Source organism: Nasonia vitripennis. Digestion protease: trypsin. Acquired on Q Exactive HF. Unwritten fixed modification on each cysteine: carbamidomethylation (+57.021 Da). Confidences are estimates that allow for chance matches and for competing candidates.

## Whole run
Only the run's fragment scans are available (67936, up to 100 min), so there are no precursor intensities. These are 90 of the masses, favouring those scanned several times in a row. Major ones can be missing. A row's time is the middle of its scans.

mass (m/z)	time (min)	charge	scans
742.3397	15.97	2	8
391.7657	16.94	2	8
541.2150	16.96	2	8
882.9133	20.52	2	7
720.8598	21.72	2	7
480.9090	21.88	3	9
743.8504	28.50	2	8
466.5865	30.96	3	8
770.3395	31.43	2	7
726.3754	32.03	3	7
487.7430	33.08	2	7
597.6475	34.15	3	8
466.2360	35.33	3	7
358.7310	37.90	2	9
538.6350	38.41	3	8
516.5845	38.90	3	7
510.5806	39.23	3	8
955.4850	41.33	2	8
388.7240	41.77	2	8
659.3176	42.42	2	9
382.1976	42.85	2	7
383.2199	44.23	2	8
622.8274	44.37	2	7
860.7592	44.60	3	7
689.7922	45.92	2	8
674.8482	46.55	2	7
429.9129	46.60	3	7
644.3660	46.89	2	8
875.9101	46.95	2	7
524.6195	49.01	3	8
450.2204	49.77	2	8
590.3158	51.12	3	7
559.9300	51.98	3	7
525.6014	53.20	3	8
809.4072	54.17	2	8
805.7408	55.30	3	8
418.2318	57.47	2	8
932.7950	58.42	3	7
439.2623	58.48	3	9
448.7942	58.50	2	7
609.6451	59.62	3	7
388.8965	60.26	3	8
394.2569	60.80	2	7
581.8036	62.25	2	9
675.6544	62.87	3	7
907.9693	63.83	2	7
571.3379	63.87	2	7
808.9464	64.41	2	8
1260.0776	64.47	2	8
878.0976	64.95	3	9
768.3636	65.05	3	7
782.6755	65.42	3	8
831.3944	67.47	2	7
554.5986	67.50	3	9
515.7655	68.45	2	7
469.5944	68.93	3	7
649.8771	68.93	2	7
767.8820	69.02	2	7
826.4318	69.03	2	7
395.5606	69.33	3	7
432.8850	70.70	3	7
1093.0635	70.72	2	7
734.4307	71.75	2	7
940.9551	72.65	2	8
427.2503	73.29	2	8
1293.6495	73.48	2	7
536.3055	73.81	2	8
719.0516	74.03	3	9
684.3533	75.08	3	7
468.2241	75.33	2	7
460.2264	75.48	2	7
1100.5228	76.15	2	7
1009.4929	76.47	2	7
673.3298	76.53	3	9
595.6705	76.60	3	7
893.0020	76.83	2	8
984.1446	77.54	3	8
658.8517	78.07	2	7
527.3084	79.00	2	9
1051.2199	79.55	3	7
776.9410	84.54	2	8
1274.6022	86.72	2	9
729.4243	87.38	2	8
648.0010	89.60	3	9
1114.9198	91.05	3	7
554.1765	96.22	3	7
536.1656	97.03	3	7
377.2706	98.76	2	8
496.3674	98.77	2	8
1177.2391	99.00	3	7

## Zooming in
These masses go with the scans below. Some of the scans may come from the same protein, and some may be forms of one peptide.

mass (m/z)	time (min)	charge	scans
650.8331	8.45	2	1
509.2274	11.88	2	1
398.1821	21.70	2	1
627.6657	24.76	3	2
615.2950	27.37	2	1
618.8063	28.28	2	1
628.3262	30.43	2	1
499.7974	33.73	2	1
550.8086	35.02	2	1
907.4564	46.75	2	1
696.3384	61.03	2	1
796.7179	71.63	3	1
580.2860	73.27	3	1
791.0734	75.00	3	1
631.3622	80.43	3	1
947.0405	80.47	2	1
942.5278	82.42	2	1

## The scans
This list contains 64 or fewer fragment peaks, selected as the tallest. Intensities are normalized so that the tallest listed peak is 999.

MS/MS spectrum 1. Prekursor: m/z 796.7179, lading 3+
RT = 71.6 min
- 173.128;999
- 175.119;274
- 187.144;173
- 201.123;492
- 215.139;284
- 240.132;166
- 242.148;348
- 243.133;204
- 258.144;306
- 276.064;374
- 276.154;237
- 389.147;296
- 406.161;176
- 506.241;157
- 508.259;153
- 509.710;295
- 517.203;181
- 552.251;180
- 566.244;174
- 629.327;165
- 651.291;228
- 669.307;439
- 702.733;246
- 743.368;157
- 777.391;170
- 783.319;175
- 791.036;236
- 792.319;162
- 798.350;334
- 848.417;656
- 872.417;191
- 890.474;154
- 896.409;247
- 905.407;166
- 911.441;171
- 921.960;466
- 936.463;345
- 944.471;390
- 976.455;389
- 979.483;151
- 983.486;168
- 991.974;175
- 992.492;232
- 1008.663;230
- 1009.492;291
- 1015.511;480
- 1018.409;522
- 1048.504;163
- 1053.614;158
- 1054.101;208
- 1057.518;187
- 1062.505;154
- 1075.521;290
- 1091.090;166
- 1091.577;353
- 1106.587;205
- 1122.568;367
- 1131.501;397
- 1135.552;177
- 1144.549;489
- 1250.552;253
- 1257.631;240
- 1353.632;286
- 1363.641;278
Suggested sequence: CDLQKEEDILEAFKYTEEK - 0.99
Source protein: Uncharacterized protein (A0A7M7GA16)
Fragment matches: 258.144 is y2-H2O | 276.064 is b2 | 276.154 is y2 | 389.147 is b3 | 506.241 is y4 | 508.259 is y8²⁺ | 509.710 is b8²⁺ | 517.203 is b4 | 566.244 is b9²⁺ | 629.327 is y10²⁺ | 651.291 is y5-H2O | 669.307 is y5 | 743.368 is y12²⁺ | 791.036 is p-NH3³⁺ | 872.417 is y14²⁺ | 936.463 is y15²⁺ | 944.471 is y7 | 991.974 is y16-NH3²⁺ | 1015.511 is y8 | 1018.409 is b8 | 1131.501 is b9 | 1144.549 is y9 | 1257.631 is y10

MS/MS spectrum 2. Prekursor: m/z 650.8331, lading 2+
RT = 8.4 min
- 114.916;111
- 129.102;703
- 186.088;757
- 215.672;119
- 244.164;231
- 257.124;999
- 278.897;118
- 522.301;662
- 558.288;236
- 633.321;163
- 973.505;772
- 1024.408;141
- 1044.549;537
Suggested sequence: ANAAGGSSRPSTPK - 0.90
Source protein: AT-rich interactive domain-containing protein 2 (A0A7M7HDL8)
Fragment matches: 129.102 is y1-H2O | 186.088 is b2 | 244.164 is y2 | 257.124 is b3 | 558.288 is y12²⁺ | 973.505 is y10 | 1044.549 is y11

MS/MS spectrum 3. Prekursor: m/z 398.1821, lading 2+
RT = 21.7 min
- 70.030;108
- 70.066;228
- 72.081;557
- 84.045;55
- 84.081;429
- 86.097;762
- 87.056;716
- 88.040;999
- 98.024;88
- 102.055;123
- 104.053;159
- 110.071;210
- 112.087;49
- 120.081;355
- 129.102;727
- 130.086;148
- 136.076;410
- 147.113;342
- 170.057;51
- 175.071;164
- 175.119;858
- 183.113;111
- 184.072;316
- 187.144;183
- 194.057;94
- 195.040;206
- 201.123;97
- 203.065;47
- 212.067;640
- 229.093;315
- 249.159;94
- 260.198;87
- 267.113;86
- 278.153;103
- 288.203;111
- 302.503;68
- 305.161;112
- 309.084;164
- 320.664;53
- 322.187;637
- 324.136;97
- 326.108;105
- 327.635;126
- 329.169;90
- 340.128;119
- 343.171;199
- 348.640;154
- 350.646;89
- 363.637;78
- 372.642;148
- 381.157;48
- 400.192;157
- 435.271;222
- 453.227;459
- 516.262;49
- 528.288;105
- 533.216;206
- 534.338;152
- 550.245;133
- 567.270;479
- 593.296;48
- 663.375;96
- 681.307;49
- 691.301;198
Suggested sequence: not identified

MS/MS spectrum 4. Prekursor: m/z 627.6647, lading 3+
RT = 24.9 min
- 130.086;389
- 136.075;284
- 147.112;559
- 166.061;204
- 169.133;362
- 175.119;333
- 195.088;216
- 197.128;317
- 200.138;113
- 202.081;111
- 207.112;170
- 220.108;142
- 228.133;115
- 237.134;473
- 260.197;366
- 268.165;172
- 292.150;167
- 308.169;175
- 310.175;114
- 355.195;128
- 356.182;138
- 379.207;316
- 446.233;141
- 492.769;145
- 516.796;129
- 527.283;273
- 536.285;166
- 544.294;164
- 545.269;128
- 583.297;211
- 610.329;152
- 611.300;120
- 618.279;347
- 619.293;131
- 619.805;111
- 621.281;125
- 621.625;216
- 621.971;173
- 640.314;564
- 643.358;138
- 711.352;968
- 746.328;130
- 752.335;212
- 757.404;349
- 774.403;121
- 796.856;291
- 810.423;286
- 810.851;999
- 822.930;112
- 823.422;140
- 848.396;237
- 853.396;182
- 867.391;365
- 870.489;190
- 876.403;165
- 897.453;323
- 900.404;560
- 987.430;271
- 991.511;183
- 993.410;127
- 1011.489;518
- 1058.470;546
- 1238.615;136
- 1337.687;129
Suggested sequence: VHGHIVNINSVAGHEAAR - 0.99
Source protein: Uncharacterized protein (A0A7M7GA16)
Fragment matches: 175.119 is y1 | 195.088 is internal-HG | 200.138 is internal-NI-CO | 202.081 is internal-NS | 228.133 is internal-NI | 237.134 is b2 | 292.150 is y5²⁺ | 308.169 is internal-GHI | 356.182 is y7²⁺ | 379.207 is b7²⁺ | 446.233 is y4 | 492.769 is b9²⁺ | 527.283 is b10-H2O²⁺ | 536.285 is b10²⁺ | 544.294 is b5 | 583.297 is y5 | 611.300 is y12-NH3²⁺ | 619.805 is y12²⁺ | 640.314 is y6 | 643.358 is b6 | 711.352 is y7 | 757.404 is b7 | 810.423 is y8 | 822.930 is y16²⁺ | 870.489 is b8 | 897.453 is y9 | 1011.489 is y10 | 1238.615 is y12 | 1337.687 is y13

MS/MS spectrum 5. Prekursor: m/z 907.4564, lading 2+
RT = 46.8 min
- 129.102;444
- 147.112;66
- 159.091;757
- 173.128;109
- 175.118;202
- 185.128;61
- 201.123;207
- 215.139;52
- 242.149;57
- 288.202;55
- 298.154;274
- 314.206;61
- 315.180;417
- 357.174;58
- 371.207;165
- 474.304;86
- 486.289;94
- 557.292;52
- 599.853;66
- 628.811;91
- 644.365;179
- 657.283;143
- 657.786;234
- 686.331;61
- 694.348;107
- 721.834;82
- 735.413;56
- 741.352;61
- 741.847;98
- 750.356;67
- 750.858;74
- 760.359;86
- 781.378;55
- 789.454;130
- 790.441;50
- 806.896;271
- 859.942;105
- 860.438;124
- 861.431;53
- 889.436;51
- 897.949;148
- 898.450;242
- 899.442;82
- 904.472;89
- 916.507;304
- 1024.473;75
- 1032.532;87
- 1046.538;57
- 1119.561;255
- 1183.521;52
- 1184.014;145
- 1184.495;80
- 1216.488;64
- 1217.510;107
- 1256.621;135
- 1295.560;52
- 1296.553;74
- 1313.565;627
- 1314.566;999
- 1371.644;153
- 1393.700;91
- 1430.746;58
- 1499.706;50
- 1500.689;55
Suggested sequence: TVIQDHSQDSVESVLR selected as M+1 - 0.99
Source protein: THO complex subunit 5 (100123658, A0A7M7G8L1)
Fragment matches: 173.128 is a2 | 175.118 is y1 | 201.123 is b2 | 288.202 is y2 | 314.206 is b3 | 357.174 is internal-IQD | 474.304 is y4 | 557.292 is b5 | 628.811 is y11²⁺ | 686.331 is y12²⁺ | 694.348 is b6 | 741.352 is y13-H2O²⁺ | 741.847 is y13-NH3²⁺ | 750.356 is y13²⁺ | 750.858 is y13²⁺ 13C | 781.378 is b7 | 789.454 is y7 | 806.896 is y14²⁺ | 897.949 is p-H2O²⁺ | 898.450 is p-NH3²⁺ | 904.472 is y8 | 1024.473 is b9 | 1032.532 is y9 | 1119.561 is y10 | 1256.621 is y11 | 1371.644 is y12 | 1499.706 is y13

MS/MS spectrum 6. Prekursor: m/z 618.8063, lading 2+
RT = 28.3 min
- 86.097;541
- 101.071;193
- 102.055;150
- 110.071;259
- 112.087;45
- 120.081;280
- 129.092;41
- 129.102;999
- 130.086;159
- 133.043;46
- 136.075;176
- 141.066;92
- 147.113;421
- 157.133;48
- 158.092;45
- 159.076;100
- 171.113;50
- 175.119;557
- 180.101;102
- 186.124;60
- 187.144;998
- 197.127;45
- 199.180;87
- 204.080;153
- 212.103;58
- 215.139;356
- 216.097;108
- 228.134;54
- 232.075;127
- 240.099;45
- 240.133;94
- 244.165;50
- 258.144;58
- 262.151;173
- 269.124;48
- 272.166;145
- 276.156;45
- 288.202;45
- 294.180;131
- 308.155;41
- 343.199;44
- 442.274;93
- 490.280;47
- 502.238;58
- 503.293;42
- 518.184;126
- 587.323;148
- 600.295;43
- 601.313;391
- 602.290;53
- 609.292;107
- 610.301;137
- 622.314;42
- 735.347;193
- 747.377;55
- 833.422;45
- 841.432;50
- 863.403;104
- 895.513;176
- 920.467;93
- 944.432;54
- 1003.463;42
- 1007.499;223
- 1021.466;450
Suggested sequence: TLGTQDPYGQR selected as M+1 - 0.99
Source protein: AT-rich interactive domain-containing protein 2 (A0A7M7HDL8)
Fragment matches: 86.097 is L/I immonium | 101.071 is Q immonium | 112.087 is R-NH3 immonium | 136.075 is Y immonium | 158.092 is y1-NH3 | 175.119 is y1 | 187.144 is a2 | 197.127 is b2-H2O | 215.139 is b2 | 244.165 is a3 | 272.166 is b3 | 502.238 is y9-H2O²⁺ | 609.292 is p-H2O²⁺ | 735.347 is y6 | 863.403 is y7 | 1003.463 is y9-H2O | 1021.466 is y9

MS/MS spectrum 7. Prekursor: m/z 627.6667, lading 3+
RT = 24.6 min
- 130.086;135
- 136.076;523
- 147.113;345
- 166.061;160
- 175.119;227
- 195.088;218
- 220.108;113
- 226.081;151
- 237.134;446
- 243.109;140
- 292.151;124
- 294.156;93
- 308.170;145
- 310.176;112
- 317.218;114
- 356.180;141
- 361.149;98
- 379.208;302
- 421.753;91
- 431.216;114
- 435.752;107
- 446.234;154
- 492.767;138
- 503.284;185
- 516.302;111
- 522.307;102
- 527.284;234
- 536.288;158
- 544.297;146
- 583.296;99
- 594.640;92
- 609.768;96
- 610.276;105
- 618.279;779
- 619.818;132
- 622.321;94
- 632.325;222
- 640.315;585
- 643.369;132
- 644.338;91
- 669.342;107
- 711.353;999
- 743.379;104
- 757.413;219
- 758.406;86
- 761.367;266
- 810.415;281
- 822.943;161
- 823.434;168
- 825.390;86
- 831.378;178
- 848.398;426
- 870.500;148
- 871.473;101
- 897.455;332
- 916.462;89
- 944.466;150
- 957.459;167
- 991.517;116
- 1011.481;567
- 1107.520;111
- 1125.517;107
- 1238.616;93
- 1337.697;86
Same precursor as scan 4 and at about the same time. Shared peaks include that scan's y7²⁺, y8, y9, y10, y12, y12²⁺, y13 and y16²⁺.
Suggested sequence: VHGHIVNINSVAGHEAAR - 0.99
Source protein: Uncharacterized protein (A0A7M7GA16)
Fragment matches: 175.119 is y1 | 195.088 is internal-HG | 237.134 is b2 | 292.151 is y5²⁺ | 294.156 is b3 | 308.170 is internal-GHI | 356.180 is y7²⁺ | 379.208 is b7²⁺ | 431.216 is b4 | 435.752 is b8²⁺ | 446.234 is y4 | 492.767 is b9²⁺ | 516.302 is a5 | 527.284 is b10-H2O²⁺ | 536.288 is b10²⁺ | 544.297 is b5 | 583.296 is y5 | 594.640 is y17³⁺ | 619.818 is y12²⁺ | 640.315 is y6 | 643.369 is b6 | 669.342 is y13²⁺ | 711.353 is y7 | 757.413 is b7 | 810.415 is y8 | 822.943 is y16²⁺ | 870.500 is b8 | 897.455 is y9 | 1011.481 is y10 | 1238.616 is y12 | 1337.697 is y13

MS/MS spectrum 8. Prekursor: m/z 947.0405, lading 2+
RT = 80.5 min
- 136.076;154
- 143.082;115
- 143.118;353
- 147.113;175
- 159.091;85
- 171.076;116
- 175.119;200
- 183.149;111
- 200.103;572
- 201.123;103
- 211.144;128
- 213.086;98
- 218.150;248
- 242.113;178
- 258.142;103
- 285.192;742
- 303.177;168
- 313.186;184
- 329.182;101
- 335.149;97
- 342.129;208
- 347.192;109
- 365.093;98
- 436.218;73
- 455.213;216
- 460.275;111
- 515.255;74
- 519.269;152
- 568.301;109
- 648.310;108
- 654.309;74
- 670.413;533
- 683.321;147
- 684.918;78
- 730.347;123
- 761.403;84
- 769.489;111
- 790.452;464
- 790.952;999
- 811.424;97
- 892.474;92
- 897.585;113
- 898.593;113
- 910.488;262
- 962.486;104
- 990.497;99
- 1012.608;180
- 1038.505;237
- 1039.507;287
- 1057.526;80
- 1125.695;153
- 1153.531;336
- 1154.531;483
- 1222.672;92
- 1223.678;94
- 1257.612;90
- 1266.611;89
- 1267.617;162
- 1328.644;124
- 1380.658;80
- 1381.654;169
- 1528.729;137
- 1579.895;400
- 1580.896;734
Suggested sequence: AAGIPDELIDKVPILEAK selected as M+1 - 0.99
Source protein: Uncharacterized protein (A0A7M7GA16)
Fragment matches: 143.082 is b2 | 147.113 is y1 | 200.103 is b3 | 201.123 is y2-NH3 | 218.150 is y2 | 285.192 is a4 | 313.186 is b4 | 329.182 is y3-H2O | 342.129 is internal-PDE | 347.192 is y3 | 455.213 is internal-IPDE | 460.275 is y4 | 568.301 is internal-PDELI | 654.309 is b7 | 670.413 is y6 | 683.321 is internal-PDELID | 769.489 is y7 | 790.452 is y14²⁺ | 790.952 is y14²⁺ 13C | 897.585 is y8 | 898.593 is y8 13C | 1012.608 is y9 | 1125.695 is y10 | 1222.672 is b12 | 1223.678 is b12 13C | 1579.895 is y14 | 1580.896 is y14 13C

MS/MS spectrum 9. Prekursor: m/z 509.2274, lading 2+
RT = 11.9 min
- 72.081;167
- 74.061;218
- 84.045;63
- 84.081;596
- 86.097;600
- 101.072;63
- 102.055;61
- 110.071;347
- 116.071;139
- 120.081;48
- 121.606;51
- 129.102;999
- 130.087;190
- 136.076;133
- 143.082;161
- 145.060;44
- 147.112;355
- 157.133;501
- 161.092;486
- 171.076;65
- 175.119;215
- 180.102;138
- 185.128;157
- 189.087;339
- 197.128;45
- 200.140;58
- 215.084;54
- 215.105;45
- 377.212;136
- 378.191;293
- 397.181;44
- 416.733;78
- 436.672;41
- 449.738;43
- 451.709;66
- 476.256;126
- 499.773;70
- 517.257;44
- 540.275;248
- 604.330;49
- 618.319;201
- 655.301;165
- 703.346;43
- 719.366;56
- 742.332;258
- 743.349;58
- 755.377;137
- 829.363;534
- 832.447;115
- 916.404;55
Suggested sequence: TSSSDYTTR - 0.99
Source protein: protein-tyrosine-phosphatase (A0A7M7Q5L3)
Fragment matches: 74.061 is a1 | 136.076 is Y immonium | 161.092 is a2 | 171.076 is b2-H2O | 175.119 is y1 | 189.087 is b2 | 377.212 is y3 | 540.275 is y4 | 655.301 is y5 | 742.332 is y6 | 829.363 is y7 | 916.404 is y8

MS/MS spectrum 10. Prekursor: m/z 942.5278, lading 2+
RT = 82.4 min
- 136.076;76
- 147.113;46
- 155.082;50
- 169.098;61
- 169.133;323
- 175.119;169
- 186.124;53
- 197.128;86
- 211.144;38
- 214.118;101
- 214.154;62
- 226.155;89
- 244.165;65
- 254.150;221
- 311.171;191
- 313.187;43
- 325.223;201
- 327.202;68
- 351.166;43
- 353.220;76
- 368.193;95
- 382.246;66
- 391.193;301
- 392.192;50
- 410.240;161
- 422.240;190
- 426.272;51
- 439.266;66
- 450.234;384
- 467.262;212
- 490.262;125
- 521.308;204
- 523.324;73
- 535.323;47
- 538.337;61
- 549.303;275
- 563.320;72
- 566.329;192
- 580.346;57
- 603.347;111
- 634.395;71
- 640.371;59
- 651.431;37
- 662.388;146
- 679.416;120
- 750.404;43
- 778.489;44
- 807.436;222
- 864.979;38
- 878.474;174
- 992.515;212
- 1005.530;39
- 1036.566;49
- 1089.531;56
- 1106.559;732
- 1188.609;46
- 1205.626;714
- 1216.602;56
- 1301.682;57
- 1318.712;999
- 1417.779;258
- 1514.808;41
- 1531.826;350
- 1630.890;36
Suggested sequence: VGPVNVLVNNAGFLVSER - 0.90
Source protein: Uncharacterized protein (A0A7M7GA16)
Fragment matches: 155.082 is internal-GP | 169.133 is internal-PV-CO | 175.119 is y1 | 186.124 is internal-VN-CO | 197.128 is internal-PV | 214.118 is internal-VN | 226.155 is a3 | 254.150 is b3 | 311.171 is internal-PVN | 313.187 is internal-VNV | 325.223 is a4 | 327.202 is internal-NVL | 353.220 is b4 | 368.193 is internal-GPVN | 391.193 is y3 | 410.240 is internal-PVNV | 426.272 is internal-VNVL | 439.266 is a5 | 450.234 is b5-NH3 | 467.262 is b5 | 490.262 is y4 | 523.324 is internal-PVNVL | 538.337 is a6 | 549.303 is b6-NH3 | 566.329 is b6 | 603.347 is y5 | 662.388 is b7-NH3 | 679.416 is b7 | 778.489 is b8 | 807.436 is y7 | 878.474 is y8 | 992.515 is y9 | 1089.531 is y10-NH3 | 1106.559 is y10 | 1188.609 is y11-NH3 | 1205.626 is y11 | 1301.682 is y12-NH3 | 1318.712 is y12 | 1417.779 is y13 | 1514.808 is y14-NH3 | 1531.826 is y14 | 1630.890 is y15

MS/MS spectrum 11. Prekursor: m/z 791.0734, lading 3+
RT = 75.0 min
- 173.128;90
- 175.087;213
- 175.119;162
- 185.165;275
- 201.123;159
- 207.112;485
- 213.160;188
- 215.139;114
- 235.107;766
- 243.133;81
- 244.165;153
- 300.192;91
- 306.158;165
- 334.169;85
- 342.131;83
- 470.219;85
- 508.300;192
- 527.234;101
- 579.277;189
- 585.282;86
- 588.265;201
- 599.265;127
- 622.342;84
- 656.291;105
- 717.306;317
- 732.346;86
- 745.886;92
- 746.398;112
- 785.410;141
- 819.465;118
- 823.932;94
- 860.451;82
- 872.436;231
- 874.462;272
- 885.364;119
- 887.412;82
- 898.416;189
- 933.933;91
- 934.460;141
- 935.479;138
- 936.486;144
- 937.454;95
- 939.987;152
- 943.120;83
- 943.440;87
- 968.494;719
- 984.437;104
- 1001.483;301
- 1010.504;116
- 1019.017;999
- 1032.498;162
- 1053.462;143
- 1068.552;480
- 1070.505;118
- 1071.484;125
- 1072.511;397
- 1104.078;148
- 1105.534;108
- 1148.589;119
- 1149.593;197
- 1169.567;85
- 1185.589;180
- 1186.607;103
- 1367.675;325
Suggested sequence: YAVTGMTESVRNELTSLNSGIK selected as M+1 - 0.90
Source protein: Uncharacterized protein (A0A7M7GA16)
Fragment matches: 207.112 is a2 | 235.107 is b2 | 300.192 is y3-NH3 | 819.465 is y8 | 823.932 is y15²⁺ | 874.462 is y16²⁺ | 939.987 is y17²⁺ | 968.494 is y18²⁺ | 1010.504 is y19-NH3²⁺ | 1019.017 is y19²⁺ | 1068.552 is y20²⁺ | 1104.078 is y21²⁺

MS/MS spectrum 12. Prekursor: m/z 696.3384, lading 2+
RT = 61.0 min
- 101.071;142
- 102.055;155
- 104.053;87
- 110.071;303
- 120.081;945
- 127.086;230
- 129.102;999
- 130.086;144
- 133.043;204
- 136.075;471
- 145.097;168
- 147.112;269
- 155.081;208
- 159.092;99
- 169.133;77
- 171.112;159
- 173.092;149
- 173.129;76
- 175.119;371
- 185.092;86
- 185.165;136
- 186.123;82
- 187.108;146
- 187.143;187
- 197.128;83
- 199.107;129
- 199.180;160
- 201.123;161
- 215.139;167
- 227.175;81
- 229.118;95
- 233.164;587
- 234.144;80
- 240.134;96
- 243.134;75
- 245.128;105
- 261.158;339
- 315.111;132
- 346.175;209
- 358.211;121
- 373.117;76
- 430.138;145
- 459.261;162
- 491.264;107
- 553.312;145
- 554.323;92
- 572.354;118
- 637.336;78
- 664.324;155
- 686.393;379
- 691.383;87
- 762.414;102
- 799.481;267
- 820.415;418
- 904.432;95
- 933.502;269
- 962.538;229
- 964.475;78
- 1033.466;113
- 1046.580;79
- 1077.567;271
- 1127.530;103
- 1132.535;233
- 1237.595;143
Suggested sequence: GPCDYINANLVR - 0.99
Source protein: protein-tyrosine-phosphatase (A0A7M7Q5L3)
Fragment matches: 127.086 is a2 | 133.043 is C(cam) immonium | 136.075 is Y immonium | 155.081 is b2 | 175.119 is y1 | 315.111 is b3 | 373.117 is internal-PCD | 430.138 is b4 | 572.354 is y5 | 686.393 is y6 | 799.481 is y7 | 962.538 is y8 | 1077.567 is y9 | 1237.595 is y10

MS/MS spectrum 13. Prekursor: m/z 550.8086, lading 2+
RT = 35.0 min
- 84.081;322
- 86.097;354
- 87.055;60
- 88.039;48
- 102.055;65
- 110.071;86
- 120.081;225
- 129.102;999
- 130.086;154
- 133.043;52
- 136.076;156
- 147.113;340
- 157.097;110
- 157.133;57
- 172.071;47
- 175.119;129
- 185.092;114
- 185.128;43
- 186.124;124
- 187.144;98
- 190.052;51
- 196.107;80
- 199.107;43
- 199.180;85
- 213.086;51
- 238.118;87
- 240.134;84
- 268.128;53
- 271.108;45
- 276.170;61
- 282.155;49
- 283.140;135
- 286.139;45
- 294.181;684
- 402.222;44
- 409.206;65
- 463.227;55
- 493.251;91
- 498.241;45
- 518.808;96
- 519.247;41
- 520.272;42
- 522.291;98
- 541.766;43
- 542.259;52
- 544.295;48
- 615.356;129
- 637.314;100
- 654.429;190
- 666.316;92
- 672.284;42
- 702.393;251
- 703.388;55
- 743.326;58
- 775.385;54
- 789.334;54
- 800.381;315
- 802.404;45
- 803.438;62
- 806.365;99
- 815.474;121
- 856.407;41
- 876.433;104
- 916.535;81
Suggested sequence: SPTLSAQLQR - 0.99
Source protein: THO complex subunit 5 (100123658, A0A7M7G8L1)
Fragment matches: 86.097 is L/I immonium | 157.097 is a2 | 175.119 is y1 | 185.092 is b2 | 268.128 is b3-H2O | 286.139 is b3 | 615.356 is y5 | 702.393 is y6 | 815.474 is y7 | 916.535 is y8

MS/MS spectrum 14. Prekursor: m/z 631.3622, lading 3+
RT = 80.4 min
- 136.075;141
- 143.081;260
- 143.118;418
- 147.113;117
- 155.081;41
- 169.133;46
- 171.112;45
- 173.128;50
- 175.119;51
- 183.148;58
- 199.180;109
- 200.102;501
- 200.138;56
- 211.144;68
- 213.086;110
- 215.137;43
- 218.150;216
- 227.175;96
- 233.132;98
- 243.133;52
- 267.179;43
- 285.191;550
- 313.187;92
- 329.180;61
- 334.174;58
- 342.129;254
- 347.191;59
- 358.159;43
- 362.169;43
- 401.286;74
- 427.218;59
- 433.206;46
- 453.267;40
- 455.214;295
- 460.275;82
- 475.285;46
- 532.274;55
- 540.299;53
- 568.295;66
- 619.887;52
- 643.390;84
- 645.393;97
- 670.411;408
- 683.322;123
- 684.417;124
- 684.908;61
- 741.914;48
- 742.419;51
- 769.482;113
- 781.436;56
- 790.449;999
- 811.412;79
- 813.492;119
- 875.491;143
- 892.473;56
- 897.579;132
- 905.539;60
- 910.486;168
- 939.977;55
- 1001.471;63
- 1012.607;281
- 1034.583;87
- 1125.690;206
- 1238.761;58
Suggested sequence: AAGIPDELIDKVPILEAK - 0.99
Source protein: Uncharacterized protein (A0A7M7GA16)
Fragment matches: 143.081 is b2 | 143.118 is internal-GI-CO | 147.113 is y1 | 171.112 is internal-GI | 183.148 is internal-IP-CO | 199.180 is internal-LI-CO | 200.102 is b3 | 200.138 is y2-H2O | 211.144 is internal-IP | 213.086 is internal-PD | 215.137 is internal-EL-CO | 218.150 is y2 | 227.175 is internal-LI | 243.133 is internal-EL | 285.191 is a4 | 313.187 is b4 | 329.180 is y3-H2O | 342.129 is internal-PDE | 347.191 is y3 | 358.159 is internal-DEL | 453.267 is internal-PILE | 455.214 is internal-IPDE | 460.275 is y4 | 568.295 is internal-PDELI | 619.887 is y11²⁺ | 670.411 is y6 | 683.322 is internal-PDELID | 684.417 is y12²⁺ | 741.914 is y13²⁺ | 742.419 is y13²⁺ 13C | 769.482 is y7 | 781.436 is y14-H2O²⁺ | 790.449 is y14²⁺ | 875.491 is y16²⁺ | 897.579 is y8 | 1012.607 is y9 | 1125.690 is y10 | 1238.761 is y11

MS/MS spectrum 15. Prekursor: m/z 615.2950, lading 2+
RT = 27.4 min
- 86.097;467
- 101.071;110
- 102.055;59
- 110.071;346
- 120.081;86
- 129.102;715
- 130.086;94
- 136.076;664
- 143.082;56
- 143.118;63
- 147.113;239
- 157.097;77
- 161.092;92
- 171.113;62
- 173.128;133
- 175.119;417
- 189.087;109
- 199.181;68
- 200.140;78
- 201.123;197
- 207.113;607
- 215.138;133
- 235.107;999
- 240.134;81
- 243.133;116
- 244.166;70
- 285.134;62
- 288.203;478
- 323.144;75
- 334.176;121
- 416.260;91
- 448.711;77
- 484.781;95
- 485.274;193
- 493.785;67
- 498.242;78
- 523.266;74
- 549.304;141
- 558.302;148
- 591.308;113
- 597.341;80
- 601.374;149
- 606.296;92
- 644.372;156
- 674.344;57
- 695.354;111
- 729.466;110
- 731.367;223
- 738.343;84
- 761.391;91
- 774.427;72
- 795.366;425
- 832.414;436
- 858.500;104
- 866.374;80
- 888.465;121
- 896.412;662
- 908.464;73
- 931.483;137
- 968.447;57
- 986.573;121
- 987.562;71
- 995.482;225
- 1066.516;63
Suggested sequence: YAVTGM(ox)TESVR - 0.99
Source protein: Uncharacterized protein (A0A7M7GA16)
Fragment matches: 102.055 is E immonium | 136.076 is Y immonium | 175.119 is y1 | 207.113 is a2 | 235.107 is b2 | 334.176 is b3 | 448.711 is y8²⁺ | 498.242 is y9²⁺ | 591.308 is y5 | 674.344 is y6-CH4SO | 731.367 is y7-CH4SO | 738.343 is y6 | 795.366 is y7 | 832.414 is y8-CH4SO | 896.412 is y8 | 931.483 is y9-CH4SO | 995.482 is y9 | 1066.516 is y10

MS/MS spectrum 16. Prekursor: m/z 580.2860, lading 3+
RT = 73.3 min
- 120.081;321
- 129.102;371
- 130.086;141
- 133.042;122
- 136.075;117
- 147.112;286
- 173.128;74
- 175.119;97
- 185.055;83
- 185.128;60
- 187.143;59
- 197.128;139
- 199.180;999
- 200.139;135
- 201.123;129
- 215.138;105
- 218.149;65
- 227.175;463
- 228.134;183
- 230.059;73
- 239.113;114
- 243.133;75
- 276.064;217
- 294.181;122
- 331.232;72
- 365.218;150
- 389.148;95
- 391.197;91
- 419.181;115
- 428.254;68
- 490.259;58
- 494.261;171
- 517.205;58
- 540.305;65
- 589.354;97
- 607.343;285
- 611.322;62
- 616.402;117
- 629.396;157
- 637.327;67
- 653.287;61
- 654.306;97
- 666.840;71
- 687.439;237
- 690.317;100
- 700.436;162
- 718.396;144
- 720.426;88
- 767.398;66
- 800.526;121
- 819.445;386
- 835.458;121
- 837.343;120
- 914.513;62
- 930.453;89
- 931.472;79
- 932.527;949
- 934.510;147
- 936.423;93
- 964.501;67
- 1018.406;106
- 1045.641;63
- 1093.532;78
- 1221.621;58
Suggested sequence: CDLQKEEDILEAFK selected as M+1 - 0.99
Source protein: Uncharacterized protein (A0A7M7GA16)
Fragment matches: 120.081 is F immonium | 129.102 is y1-H2O | 130.086 is y1-NH3 | 133.042 is a1 | 147.112 is y1 | 276.064 is b2 | 294.181 is y2 | 365.218 is y3 | 389.148 is b3 | 494.261 is y4 | 517.205 is b4 | 607.343 is y5 | 611.322 is y10²⁺ | 666.840 is y11-NH3²⁺ | 720.426 is y6 | 835.458 is y7 | 964.501 is y8 | 1018.406 is b8 | 1093.532 is y9 | 1221.621 is y10

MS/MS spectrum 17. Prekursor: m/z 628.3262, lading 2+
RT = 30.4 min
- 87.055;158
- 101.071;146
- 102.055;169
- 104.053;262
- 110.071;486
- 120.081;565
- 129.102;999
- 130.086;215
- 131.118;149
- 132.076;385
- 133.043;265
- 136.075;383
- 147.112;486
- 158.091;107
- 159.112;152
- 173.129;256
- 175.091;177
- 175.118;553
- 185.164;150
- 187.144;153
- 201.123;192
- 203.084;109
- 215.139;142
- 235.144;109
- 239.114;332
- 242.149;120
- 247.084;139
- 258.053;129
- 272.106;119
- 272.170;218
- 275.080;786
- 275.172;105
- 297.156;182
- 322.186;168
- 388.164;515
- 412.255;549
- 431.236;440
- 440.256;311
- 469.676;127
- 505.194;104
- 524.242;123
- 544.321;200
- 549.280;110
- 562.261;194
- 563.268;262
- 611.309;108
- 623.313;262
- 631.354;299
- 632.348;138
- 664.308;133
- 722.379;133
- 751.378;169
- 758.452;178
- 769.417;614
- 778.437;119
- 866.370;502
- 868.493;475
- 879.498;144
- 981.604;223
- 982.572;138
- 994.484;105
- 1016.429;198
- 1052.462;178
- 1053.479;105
Suggested sequence: NCLVGESHLVK - 0.90
Source protein: non-specific protein-tyrosine kinase (A0A7M7LUY6)
Fragment matches: 87.055 is a1 | 102.055 is E immonium | 110.071 is H immonium | 129.102 is y1-H2O | 130.086 is y1-NH3 | 133.043 is C(cam) immonium | 147.112 is y1 | 247.084 is a2 | 258.053 is b2-NH3 | 275.080 is b2 | 388.164 is b3 | 769.417 is y7 | 868.493 is y8

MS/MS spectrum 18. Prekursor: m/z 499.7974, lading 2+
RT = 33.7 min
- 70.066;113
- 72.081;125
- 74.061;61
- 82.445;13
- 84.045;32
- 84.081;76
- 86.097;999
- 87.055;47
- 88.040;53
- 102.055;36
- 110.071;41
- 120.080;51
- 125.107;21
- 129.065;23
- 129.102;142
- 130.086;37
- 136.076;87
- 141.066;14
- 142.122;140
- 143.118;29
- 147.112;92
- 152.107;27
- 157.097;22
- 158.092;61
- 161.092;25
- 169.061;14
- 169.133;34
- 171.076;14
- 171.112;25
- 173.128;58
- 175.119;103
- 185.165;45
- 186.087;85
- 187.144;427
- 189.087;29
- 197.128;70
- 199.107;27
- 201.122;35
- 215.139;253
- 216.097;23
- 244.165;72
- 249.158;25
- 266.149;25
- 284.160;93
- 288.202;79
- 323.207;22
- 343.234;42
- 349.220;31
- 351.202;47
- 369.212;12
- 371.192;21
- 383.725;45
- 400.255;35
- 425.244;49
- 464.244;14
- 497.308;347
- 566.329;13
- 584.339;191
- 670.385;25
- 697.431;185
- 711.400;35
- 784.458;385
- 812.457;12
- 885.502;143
Suggested sequence: ITSLSPGPVK - 0.99
Source protein: Uncharacterized protein (A0A7M7GA16)
Fragment matches: 70.066 is P immonium | 72.081 is V immonium | 74.061 is T immonium | 84.081 is K-NH3 immonium | 86.097 is L/I immonium | 129.102 is y1-H2O | 130.086 is y1-NH3 | 147.112 is y1 | 161.092 is internal-TS-CO | 171.076 is internal-TS-H2O | 173.128 is internal-SL-CO | 187.144 is a2 | 189.087 is internal-TS | 197.128 is b2-H2O | 201.122 is internal-SL | 215.139 is b2 | 249.158 is y5²⁺ | 284.160 is b3-H2O | 343.234 is y3 | 351.202 is internal-PGPV | 383.725 is y8-H2O²⁺ | 400.255 is y4 | 497.308 is y5 | 566.329 is y6-H2O | 584.339 is y6 | 784.458 is y8 | 885.502 is y9

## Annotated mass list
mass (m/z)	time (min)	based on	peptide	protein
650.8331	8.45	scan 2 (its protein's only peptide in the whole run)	ANAAGGSSRPSTPK	AT-rich interactive domain-containing protein 2 (A0A7M7HDL8) (rests on one peptide)
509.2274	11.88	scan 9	TSSSDYTTR	protein-tyrosine-phosphatase (A0A7M7Q5L3)
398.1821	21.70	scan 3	not assigned	-
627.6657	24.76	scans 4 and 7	VHGHIVNINSVAGHEAAR	Uncharacterized protein (A0A7M7GA16)
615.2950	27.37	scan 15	YAVTGM(ox)TESVR	Uncharacterized protein (A0A7M7GA16)
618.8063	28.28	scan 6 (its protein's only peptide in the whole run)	TLGTQDPYGQR selected as M+1	AT-rich interactive domain-containing protein 2 (A0A7M7HDL8) (rests on one peptide)
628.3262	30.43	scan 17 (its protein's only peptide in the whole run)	NCLVGESHLVK	non-specific protein-tyrosine kinase (A0A7M7LUY6) (rests on one peptide)
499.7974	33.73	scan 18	ITSLSPGPVK	Uncharacterized protein (A0A7M7GA16)
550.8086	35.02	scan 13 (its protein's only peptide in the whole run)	SPTLSAQLQR	THO complex subunit 5 (A0A7M7G8L1) (rests on one peptide)
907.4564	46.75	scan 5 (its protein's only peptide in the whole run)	TVIQDHSQDSVESVLR selected as M+1	THO complex subunit 5 (A0A7M7G8L1) (rests on one peptide)
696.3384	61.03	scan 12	GPCDYINANLVR	protein-tyrosine-phosphatase (A0A7M7Q5L3)
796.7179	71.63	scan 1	CDLQKEEDILEAFKYTEEK	Uncharacterized protein (A0A7M7GA16)
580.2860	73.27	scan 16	CDLQKEEDILEAFK selected as M+1	Uncharacterized protein (A0A7M7GA16)
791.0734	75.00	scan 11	YAVTGMTESVRNELTSLNSGIK selected as M+1	Uncharacterized protein (A0A7M7GA16)
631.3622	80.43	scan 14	AAGIPDELIDKVPILEAK	Uncharacterized protein (A0A7M7GA16)
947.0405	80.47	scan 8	AAGIPDELIDKVPILEAK selected as M+1	Uncharacterized protein (A0A7M7GA16)
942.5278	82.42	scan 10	VGPVNVLVNNAGFLVSER	Uncharacterized protein (A0A7M7GA16)

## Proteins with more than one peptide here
- Scans 1, 4, 7, 8, 10, 11, 14, 15, 16 and 18: 8 peptides of Uncharacterized protein (A0A7M7GA16). These scans cover residues 95-131, 167-184, 197-228 and 234-251 of its 286 residues.
- Scans 2 and 6: 2 peptides of AT-rich interactive domain-containing protein 2 (A0A7M7HDL8). These scans cover residues 370-380 and 709-722 of its 2012 residues.
- Scans 5 and 13: 2 peptides of THO complex subunit 5 (100123658, A0A7M7G8L1). These scans cover residues 470-485 and 617-626 of its 673 residues.
- Scans 9 and 12: 2 peptides of protein-tyrosine-phosphatase (A0A7M7Q5L3). These scans cover residues 75-86 and 163-171 of its 484 residues.